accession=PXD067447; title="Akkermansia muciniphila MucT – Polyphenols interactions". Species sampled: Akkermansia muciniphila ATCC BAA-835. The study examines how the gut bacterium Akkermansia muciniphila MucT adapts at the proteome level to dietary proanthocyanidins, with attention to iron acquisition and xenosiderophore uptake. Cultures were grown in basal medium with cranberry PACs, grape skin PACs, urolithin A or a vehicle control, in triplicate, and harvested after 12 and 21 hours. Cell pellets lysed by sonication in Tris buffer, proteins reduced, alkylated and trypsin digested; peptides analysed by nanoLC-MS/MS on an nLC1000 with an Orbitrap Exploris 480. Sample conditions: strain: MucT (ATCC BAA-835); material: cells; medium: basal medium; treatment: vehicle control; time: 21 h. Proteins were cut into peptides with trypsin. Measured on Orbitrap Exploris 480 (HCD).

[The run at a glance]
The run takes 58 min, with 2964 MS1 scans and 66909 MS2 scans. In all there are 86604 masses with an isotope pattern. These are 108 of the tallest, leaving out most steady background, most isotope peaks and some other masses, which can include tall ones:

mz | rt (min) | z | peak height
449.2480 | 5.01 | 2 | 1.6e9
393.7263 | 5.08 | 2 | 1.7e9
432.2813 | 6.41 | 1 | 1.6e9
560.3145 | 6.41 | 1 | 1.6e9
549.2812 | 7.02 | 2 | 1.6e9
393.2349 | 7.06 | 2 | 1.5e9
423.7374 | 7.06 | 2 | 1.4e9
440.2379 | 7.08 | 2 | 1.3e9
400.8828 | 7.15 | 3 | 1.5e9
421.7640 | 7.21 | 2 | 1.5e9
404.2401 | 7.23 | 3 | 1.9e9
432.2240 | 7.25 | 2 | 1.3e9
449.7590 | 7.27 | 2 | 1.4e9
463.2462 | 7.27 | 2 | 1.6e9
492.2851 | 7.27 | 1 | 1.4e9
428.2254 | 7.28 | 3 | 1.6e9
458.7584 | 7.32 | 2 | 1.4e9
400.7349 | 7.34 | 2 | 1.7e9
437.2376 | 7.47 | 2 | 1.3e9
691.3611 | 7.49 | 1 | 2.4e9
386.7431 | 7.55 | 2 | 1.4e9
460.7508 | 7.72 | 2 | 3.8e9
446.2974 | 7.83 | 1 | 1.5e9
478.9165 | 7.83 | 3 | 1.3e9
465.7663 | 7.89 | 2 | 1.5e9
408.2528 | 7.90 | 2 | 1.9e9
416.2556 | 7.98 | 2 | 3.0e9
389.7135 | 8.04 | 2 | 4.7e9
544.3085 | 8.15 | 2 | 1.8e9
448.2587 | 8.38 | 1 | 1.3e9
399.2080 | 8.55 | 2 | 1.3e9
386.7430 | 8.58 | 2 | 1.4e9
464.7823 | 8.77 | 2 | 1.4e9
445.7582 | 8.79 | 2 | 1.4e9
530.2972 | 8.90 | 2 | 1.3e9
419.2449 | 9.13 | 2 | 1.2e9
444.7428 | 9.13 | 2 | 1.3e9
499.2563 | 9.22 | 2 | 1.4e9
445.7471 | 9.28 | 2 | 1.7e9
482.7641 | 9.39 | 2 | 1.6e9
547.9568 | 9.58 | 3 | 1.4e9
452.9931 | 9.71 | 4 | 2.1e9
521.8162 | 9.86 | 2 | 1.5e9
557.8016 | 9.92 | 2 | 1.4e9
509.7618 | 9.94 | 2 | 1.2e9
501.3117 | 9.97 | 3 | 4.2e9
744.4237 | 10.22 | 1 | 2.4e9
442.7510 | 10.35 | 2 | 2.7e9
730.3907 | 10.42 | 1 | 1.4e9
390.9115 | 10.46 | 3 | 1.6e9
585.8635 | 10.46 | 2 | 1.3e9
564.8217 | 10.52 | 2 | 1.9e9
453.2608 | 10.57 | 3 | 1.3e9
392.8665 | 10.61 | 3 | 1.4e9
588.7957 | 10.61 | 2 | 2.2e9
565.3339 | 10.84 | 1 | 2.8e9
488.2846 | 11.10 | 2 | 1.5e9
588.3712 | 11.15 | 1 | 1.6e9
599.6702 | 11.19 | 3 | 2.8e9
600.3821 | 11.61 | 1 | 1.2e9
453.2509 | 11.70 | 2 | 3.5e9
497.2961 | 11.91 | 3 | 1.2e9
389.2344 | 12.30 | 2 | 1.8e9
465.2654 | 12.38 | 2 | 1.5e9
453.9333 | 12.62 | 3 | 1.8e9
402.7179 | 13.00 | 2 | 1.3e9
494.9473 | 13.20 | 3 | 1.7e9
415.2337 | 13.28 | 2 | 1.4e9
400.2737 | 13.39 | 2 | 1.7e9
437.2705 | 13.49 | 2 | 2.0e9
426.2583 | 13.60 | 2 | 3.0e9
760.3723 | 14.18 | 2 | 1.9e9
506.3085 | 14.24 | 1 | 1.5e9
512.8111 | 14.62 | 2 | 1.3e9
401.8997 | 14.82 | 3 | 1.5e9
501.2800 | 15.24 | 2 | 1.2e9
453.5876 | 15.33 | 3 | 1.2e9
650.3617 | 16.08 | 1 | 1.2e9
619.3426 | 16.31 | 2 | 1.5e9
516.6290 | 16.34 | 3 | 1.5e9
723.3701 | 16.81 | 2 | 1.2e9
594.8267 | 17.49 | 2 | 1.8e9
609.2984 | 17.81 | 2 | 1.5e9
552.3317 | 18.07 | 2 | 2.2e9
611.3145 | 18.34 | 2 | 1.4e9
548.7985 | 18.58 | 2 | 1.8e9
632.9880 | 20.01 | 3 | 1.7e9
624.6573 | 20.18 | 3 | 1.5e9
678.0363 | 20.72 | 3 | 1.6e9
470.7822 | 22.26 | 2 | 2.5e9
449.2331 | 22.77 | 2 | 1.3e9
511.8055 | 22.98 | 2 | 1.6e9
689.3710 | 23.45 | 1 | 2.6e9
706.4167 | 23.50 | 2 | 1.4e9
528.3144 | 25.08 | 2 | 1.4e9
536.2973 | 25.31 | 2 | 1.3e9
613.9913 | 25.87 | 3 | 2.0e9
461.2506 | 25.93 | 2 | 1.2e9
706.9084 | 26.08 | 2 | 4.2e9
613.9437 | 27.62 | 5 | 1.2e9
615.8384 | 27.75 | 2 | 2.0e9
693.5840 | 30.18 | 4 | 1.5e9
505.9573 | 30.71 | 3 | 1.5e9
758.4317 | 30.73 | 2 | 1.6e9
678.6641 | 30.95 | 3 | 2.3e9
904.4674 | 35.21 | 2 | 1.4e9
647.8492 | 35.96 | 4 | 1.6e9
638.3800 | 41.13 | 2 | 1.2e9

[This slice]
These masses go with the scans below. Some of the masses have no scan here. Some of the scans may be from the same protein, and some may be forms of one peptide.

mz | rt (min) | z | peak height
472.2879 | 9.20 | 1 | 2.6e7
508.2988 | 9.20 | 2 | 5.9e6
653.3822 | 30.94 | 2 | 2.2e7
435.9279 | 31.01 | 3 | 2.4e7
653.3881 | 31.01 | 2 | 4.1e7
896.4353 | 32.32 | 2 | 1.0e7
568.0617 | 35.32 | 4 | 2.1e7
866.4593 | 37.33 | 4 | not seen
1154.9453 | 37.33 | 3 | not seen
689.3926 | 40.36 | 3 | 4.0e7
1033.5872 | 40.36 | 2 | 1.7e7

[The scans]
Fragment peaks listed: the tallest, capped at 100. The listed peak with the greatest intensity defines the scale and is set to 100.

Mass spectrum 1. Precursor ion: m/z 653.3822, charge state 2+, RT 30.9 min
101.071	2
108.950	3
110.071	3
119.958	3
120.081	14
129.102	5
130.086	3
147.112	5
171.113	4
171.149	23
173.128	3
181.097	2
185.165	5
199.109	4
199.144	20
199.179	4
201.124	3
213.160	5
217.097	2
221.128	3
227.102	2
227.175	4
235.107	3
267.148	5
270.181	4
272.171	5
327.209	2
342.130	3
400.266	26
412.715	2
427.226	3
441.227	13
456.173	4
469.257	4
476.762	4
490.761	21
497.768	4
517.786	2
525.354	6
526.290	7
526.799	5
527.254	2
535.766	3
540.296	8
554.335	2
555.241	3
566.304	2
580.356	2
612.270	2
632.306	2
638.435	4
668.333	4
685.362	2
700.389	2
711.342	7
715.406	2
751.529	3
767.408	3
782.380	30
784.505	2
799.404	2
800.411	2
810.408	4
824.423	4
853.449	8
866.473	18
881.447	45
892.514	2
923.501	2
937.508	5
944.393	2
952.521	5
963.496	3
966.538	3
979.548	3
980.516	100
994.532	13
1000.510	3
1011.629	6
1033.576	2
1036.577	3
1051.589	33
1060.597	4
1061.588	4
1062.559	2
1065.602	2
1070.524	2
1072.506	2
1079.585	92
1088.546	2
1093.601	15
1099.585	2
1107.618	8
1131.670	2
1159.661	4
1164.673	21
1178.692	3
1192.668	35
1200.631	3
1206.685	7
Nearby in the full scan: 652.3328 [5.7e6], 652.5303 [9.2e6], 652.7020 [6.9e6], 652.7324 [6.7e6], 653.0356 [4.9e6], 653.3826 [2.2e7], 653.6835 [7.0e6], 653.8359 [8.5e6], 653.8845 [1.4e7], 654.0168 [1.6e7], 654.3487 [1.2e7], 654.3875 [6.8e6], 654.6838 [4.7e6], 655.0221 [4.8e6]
Peak assignments:
y1: 147.112
y7: 784.505
y9: 1011.629
b7: 892.514
b9: 1060.597
b10: 1159.661
y1-H2O: 129.102
y1-NH3: 130.086
a2: 267.148
a10: 1131.670
Imm-F: 120.081
Peptide: FFNLTRLPAVK, probability 0.55; or LLEKQREYVK, probability 0.10
The evidence is split between these peptides.

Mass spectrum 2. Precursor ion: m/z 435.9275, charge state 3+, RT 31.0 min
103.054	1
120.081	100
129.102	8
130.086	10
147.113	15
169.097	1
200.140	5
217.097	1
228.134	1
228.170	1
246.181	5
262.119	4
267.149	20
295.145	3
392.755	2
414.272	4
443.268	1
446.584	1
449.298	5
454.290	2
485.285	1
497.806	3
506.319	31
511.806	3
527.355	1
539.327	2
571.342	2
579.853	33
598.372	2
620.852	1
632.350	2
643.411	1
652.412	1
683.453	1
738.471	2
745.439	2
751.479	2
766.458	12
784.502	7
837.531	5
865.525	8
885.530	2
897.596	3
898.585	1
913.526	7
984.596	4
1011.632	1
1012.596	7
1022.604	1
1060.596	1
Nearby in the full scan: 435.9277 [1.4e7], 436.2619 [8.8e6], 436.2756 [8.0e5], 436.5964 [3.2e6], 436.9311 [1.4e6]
Peak assignments:
y1: 147.113
y2: 246.181
y4: 414.272
y5: 527.355
y6: 683.453
y7: 784.502
y7++: 392.755
y8: 897.596
y8++: 449.298
y9: 1011.632
y9++: 506.319
y10++: 579.853
b2: 295.145
b9: 1060.596
y1-H2O: 129.102
y1-NH3: 130.086
y2-H2O: 228.170
y9-NH3++: 497.806
y10-NH3++: 571.342
a2: 267.149
int. PA: 169.097
int. NL-CO: 200.140
int. NL: 228.134
int. FN: 262.119
int. NLTR: 485.285
Imm-F: 120.081
Peptide: FFNLTRLPAVK, probability 0.99

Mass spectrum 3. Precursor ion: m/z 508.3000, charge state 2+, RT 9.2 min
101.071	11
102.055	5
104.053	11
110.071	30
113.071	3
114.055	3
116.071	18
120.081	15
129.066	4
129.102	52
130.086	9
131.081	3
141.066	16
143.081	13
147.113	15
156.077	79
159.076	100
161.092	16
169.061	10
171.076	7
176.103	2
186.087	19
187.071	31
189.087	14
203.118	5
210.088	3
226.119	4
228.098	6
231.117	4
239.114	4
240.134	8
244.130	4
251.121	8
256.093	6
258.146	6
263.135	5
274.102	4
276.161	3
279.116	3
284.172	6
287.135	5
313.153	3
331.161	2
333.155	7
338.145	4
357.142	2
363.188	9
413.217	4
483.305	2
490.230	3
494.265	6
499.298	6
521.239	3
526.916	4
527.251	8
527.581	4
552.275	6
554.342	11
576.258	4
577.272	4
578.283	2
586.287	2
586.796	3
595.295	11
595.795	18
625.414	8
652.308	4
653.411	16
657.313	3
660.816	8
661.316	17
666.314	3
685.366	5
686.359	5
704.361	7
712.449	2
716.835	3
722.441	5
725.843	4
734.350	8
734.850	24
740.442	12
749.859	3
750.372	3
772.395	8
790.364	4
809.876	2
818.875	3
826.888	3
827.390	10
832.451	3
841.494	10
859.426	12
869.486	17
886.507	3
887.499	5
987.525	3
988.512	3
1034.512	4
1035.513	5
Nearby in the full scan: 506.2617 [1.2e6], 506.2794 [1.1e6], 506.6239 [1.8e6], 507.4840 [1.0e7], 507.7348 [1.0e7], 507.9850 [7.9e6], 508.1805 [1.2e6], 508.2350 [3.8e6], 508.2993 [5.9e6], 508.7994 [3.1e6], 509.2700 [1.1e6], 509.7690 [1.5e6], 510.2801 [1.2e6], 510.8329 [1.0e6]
Peak assignments:
y1: 147.113
y3: 363.188
b4: 483.305
b5: 554.342
b6: 653.411
b7: 740.442
b8: 869.486
y1-H2O: 129.102
y1-NH3: 130.086
y2-H2O: 258.146
a6: 625.414
a7: 712.449
a8: 841.494
precursor-H2O++: 499.298
Imm-E: 102.055
Peptide: VRNLAVSEK, probability 0.90
Probable co-eluting peptide: DASTGQFMSDKSSGSKEKH, charge 4, m/z 507.48; its peaks: y1 156.077, b2 187.071, b3 274.102, y2 284.172, y3 413.217, y6 685.366, y7 772.395, y8 859.426, y9 987.525

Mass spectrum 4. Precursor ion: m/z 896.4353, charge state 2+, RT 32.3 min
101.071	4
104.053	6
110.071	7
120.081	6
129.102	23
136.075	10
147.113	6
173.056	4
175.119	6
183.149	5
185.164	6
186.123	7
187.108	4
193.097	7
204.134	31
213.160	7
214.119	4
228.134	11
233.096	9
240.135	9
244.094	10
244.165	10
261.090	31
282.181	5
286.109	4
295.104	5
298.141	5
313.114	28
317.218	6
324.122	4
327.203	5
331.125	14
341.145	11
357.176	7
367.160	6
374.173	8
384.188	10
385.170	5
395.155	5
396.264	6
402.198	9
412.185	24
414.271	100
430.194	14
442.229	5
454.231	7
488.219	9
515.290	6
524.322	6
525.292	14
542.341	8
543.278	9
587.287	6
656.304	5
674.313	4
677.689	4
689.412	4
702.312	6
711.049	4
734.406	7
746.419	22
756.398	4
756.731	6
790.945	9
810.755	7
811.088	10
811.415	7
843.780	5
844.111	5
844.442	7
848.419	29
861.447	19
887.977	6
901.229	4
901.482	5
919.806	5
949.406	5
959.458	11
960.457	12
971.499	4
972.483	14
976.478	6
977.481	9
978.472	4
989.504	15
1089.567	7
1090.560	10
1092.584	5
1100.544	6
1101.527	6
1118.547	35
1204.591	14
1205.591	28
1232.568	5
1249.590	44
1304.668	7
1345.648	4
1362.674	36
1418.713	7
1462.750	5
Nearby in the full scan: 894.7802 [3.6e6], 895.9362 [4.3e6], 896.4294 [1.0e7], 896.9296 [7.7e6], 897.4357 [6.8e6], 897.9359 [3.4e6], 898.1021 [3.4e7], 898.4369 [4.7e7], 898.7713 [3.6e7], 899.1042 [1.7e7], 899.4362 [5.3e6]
Peak assignments:
y1: 147.113
y2: 204.134
y3: 317.218
y4: 414.271
y7: 746.419
y8: 861.447
y9: 989.504
y10: 1118.547
y11: 1249.590
y12: 1362.674
b2: 173.056
b3: 244.094
b4: 331.125
b5: 430.194
b6: 543.278
b7: 674.313
y1-H2O: 129.102
y2-H2O: 186.123
y2-NH3: 187.108
y4-H2O: 396.264
y9-H2O: 971.499
y9-NH3: 972.483
y10-H2O: 1100.544
y10-NH3: 1101.527
y11-NH3: 1232.568
y12-NH3: 1345.648
b4-H2O: 313.114
b5-H2O: 412.185
b7-H2O: 656.304
a5: 402.198
int. VL-CO: 185.164
int. VL: 213.160
Imm-Q: 101.071
Imm-M: 104.053
Imm-F: 120.081
Peptide: GDASVLMEQDGFQPLGK, probability 0.99
Probable co-eluting peptide: MEINVDIQPDCTATLK, charge 2, m/z 895.94; its peaks: b2 261.090, b3 374.173, b4 488.219, b5 587.287, b6 702.312, y8 848.419, y9 976.478, y10 1089.567, y11 1204.591

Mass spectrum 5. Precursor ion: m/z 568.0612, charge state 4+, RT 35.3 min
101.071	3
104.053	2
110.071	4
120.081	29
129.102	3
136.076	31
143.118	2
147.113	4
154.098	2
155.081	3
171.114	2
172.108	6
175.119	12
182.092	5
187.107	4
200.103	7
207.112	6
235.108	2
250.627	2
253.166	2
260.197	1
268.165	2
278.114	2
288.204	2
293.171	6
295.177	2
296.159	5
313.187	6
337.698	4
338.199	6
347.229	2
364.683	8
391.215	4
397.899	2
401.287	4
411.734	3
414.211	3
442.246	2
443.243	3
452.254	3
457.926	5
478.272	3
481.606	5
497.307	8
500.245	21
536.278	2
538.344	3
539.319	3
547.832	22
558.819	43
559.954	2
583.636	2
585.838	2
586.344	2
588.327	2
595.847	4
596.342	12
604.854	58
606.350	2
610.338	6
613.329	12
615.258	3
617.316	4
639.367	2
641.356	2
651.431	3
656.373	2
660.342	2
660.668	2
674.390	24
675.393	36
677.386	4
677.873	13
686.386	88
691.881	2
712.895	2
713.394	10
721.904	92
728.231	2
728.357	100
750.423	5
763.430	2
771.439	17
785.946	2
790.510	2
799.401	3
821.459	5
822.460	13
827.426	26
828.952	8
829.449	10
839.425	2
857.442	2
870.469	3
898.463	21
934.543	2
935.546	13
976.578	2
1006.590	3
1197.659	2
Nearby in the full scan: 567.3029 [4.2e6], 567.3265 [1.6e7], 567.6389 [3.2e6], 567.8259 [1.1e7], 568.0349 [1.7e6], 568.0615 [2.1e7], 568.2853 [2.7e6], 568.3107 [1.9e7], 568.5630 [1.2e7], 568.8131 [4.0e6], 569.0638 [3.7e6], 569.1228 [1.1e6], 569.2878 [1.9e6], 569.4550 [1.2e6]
Peak assignments:
y1: 175.119
y2: 288.204
y3: 401.287
y4: 538.344
y5: 651.431
y7++: 497.307
y8++: 547.832
y9++: 604.854
y10++: 686.386
y10+++: 457.926
y11++: 721.904
y11+++: 481.606
y12++: 771.439
y13++: 828.952
b4: 500.245
b4++: 250.627
b5: 613.329
b6: 728.357
b6++: 364.683
b7: 827.426
b8: 898.463
y6-NH3: 790.510
y7-NH3: 976.578
y8-NH3++: 539.319
y9-H2O++: 595.847
y9-NH3++: 596.342
y10-H2O++: 677.386
y10-NH3++: 677.873
y11-H2O++: 712.895
y11-NH3++: 713.394
b2-NH3: 253.166
b14-H2O++: 857.442
a8: 870.469
int. VA-CO: 143.118
int. VA: 171.114
int. AY-CO: 207.112
int. AY: 235.108
int. YN: 278.114
Imm-H: 110.071
Imm-Y: 136.076
y13++ M+1: 829.449
Peptide: LRDDLDVAYNTWRLHLLR, probability 0.99
Probable co-eluting peptide: QALFPVMSIK, charge 2, m/z 567.33; its peaks: y1 147.113, b2 200.103, y2 260.197, b3 313.187, y3 347.229, y4 478.272, b6 656.373, y6 674.390, y7 821.459, y8 934.543

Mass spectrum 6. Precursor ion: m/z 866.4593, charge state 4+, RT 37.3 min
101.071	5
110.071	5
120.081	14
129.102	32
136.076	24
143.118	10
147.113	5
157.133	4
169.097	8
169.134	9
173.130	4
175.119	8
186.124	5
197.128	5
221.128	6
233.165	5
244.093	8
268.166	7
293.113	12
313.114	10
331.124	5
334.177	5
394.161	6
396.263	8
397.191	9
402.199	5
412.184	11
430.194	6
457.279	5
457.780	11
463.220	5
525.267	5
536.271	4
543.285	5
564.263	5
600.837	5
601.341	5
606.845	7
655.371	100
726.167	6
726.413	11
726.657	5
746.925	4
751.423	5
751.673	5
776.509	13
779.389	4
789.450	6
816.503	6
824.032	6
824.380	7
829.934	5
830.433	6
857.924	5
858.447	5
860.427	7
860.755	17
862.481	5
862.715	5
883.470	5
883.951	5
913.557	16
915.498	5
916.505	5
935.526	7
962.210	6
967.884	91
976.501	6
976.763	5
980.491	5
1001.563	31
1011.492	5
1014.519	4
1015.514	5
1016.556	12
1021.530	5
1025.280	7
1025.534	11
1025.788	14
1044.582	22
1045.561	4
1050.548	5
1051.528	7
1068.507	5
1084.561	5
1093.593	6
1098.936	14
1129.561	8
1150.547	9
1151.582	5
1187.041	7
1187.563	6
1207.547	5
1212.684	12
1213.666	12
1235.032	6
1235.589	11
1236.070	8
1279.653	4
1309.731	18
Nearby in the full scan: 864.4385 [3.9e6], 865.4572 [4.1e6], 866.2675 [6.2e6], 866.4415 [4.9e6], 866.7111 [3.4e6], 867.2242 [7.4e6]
Relative to scan 4, this peptide measures about 1670.95 Da heavier. The peaks in common include that scan's b3, b4, b5, b6 and y1.
Peak assignments:
y1: 147.113
y7: 816.503
y8: 913.557
y8++: 457.279
y9: 1016.556
y11: 1212.684
y11++: 606.845
y12: 1309.731
y12++: 655.371
b3: 244.093
b4: 331.124
b5: 430.194
b6: 543.285
y1-H2O: 129.102
b4-H2O: 313.114
b5-H2O: 412.184
b6-H2O: 525.267
a5: 402.199
int. PLG: 268.166
int. PLGK: 396.263
int. PPVC: 397.191
Imm-Q: 101.071
Imm-F: 120.081
Imm-Y: 136.076
Peptide: GDASVLMEQDGFQPLGKIPAVPPVCPPPKYIAK, probability 0.90

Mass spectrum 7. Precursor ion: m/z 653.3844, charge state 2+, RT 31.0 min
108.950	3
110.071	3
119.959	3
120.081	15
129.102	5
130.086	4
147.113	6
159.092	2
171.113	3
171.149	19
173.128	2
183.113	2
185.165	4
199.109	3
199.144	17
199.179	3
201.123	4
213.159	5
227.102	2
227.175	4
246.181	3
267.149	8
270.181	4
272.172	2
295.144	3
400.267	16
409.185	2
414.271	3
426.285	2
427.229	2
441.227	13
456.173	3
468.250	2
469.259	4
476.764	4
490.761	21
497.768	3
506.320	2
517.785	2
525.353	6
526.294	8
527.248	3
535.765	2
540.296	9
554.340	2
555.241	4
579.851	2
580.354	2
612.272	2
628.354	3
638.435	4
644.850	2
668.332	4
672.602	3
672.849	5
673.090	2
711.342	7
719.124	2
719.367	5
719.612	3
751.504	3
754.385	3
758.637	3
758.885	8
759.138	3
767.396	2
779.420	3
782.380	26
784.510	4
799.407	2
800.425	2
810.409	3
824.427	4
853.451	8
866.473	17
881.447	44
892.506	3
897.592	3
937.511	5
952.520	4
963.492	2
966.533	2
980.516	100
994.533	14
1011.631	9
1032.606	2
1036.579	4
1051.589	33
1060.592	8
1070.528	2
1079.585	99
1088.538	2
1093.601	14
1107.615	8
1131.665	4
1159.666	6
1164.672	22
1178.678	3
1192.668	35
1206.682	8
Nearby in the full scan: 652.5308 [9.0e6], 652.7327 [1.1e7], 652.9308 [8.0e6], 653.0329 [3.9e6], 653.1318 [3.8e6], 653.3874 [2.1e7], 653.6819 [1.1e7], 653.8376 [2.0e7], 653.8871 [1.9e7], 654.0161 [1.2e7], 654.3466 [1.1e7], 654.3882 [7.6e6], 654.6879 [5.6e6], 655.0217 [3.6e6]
The same neutral mass as scan 2, at another charge and at about the same time. Shared peaks include scan 2's y1, y2, y4, y7, y8, y9, y9++ and y10++.
Peak assignments:
y1: 147.113
y2: 246.181
y4: 414.271
y7: 784.510
y8: 897.592
y9: 1011.631
y9++: 506.320
y10++: 579.851
b2: 295.144
b3: 409.185
b6: 779.420
b7: 892.506
b9: 1060.592
b10: 1159.666
y1-H2O: 129.102
y1-NH3: 130.086
a2: 267.149
a9: 1032.606
a10: 1131.665
Imm-F: 120.081
y10++ M+1: 580.354
Peptide: FFNLTRLPAVK, probability 0.90

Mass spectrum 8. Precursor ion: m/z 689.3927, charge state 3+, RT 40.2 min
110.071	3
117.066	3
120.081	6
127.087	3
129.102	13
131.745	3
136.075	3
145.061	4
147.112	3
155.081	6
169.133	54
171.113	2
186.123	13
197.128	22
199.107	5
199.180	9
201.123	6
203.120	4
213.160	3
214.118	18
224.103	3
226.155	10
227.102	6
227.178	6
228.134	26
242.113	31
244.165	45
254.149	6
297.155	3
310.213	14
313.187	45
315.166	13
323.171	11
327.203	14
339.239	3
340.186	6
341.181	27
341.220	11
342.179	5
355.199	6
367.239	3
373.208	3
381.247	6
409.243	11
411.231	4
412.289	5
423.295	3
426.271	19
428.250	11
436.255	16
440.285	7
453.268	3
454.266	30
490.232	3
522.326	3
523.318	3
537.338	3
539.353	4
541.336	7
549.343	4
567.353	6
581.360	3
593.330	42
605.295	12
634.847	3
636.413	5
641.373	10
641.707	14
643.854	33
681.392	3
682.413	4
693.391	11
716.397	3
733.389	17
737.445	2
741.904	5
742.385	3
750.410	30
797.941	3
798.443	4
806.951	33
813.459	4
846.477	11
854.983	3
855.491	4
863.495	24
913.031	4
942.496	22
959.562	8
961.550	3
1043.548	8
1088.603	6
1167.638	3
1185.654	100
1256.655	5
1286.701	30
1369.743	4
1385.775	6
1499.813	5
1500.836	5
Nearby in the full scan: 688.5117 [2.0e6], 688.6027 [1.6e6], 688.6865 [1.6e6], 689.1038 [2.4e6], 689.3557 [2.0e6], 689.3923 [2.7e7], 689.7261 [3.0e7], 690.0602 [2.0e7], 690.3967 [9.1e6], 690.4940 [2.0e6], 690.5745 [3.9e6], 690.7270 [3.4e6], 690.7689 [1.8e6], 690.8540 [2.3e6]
Peak assignments:
y1: 147.112
y2: 244.165
y3: 373.208
y5: 605.295
y6: 733.389
y7: 846.477
y8: 959.562
y9: 1088.603
y10: 1185.654
y10++: 593.330
y11: 1286.701
y11++: 643.854
y12: 1385.775
y12++: 693.391
y13: 1499.813
y13++: 750.410
y14++: 806.951
y15++: 863.495
y16++: 913.031
y17++: 961.550
y17+++: 641.373
b2: 145.061
b3: 242.113
b4: 341.181
b5: 454.266
b6: 567.353
b7: 681.392
y1-H2O: 129.102
y2-H2O: 226.155
y3-H2O: 355.199
y10-H2O: 1167.638
y11-H2O++: 634.847
y13-NH3++: 741.904
y14-H2O++: 797.941
y14-NH3++: 798.443
y15-NH3++: 854.983
b3-H2O: 224.103
b4-H2O: 323.171
b5-H2O: 436.255
b6-H2O: 549.343
a2: 117.066
a3: 214.118
a4: 313.187
a5: 426.271
a6: 539.353
int. GP-CO: 127.087
int. GP: 155.081
int. PV-CO: 169.133
int. TP-CO: 171.113
int. PV: 197.128
int. TP: 199.107
int. VT: 201.123
int. VL: 213.160
int. PE: 227.102
int. IN: 228.134
int. GPV: 254.149
int. NVT-H2O: 297.155
int. PVL: 310.213
int. NVT: 315.166
int. INV: 327.203
int. PEL: 340.186
int. LIN: 341.220
int. PVLI: 423.295
int. INVT: 428.250
int. VLIN: 440.285
int. PELL: 453.268
int. KTME: 490.232
int. PVLIN: 537.338
int. PELLKT: 682.413
y17+++ M+1: 641.707
y15-NH3++ M+1: 855.491
Peptide: SGPVLINVTPELLKTMEPK, probability 0.99

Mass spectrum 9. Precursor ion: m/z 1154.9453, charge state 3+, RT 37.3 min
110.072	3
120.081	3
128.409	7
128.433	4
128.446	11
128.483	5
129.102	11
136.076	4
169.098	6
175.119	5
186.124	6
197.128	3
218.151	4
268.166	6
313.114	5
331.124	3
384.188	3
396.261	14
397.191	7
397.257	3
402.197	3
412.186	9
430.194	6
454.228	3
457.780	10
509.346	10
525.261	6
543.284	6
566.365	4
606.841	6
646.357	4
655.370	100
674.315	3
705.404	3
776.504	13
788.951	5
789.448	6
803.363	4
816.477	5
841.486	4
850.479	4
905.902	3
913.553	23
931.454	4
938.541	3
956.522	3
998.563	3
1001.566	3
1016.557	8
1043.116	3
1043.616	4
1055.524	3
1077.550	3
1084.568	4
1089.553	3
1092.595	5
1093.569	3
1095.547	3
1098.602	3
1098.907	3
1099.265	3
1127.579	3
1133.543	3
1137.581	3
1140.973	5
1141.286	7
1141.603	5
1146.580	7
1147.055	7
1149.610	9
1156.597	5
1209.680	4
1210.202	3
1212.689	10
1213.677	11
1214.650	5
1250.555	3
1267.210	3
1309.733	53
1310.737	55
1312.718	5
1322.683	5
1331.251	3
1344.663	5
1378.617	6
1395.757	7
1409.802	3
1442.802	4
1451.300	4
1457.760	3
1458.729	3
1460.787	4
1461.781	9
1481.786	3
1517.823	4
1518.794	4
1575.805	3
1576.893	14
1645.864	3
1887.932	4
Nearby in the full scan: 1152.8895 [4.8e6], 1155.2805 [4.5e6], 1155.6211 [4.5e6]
Same neutral mass as scan 6, at another charge and at about the same time. The peaks in common include that scan's b5, b6, y8, y9, y11, y11++, y12 and y12++.
Peak assignments:
y2: 218.151
y8: 913.553
y9: 1016.557
y11: 1212.689
y11++: 606.841
y12: 1309.733
y12++: 655.370
y15: 1576.893
y15++: 788.951
y20++: 1043.116
y27++: 1460.787
y31++: 1645.864
b4: 331.124
b5: 430.194
b6: 543.284
b7: 674.315
b8: 803.363
b12: 1250.555
b13: 1378.617
b21++: 1077.550
y1-H2O: 129.102
y10-NH3: 1098.602
b4-H2O: 313.114
b5-H2O: 412.186
b6-H2O: 525.261
a5: 402.197
int. PA: 169.098
int. GK: 186.124
int. VP: 197.128
int. PLG: 268.166
int. PLGK: 396.261
int. PPVC: 397.191
int. PLGKI: 509.346
Imm-F: 120.081
Imm-Y: 136.076
y15++ M+1: 789.448
y20++ M+1: 1043.616
y12 M+1: 1310.737
Peptide: GDASVLMEQDGFQPLGKIPAVPPVCPPPKYIAK, probability 0.90

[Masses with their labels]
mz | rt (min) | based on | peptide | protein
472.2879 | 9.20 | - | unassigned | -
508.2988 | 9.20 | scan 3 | VRNLAVSEK | Uncharacterized protein (B2UNY8)
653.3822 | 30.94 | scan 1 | FFNLTRLPAVK (uncertain) | Uncharacterized protein (B2UNY8), if the peptide is right
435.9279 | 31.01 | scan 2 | FFNLTRLPAVK | Uncharacterized protein (B2UNY8)
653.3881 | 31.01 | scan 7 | FFNLTRLPAVK | Uncharacterized protein (B2UNY8)
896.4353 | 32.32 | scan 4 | GDASVLMEQDGFQPLGK | Uncharacterized protein (B2UNY8)
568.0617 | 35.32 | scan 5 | LRDDLDVAYNTWRLHLLR | Uncharacterized protein (B2UNY8)
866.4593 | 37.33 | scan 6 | GDASVLMEQDGFQPLGKIPAVPPVCPPPKYIAK | Uncharacterized protein (B2UNY8)
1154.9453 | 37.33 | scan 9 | GDASVLMEQDGFQPLGKIPAVPPVCPPPKYIAK | Uncharacterized protein (B2UNY8)
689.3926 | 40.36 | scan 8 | SGPVLINVTPELLKTMEPK | Uncharacterized protein (B2UNY8)
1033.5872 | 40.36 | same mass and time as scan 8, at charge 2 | SGPVLINVTPELLKTMEPK | Uncharacterized protein (B2UNY8)

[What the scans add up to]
- Scans 2, 3, 4, 5, 6, 7, 8 and 9: 6 peptides of Uncharacterized protein (Amuc_0520, B2UNY8). These scans cover residues 31-48, 66-74, 146-156, 162-194 and 282-300 of its 310 residues. Scan 1 may belong here too.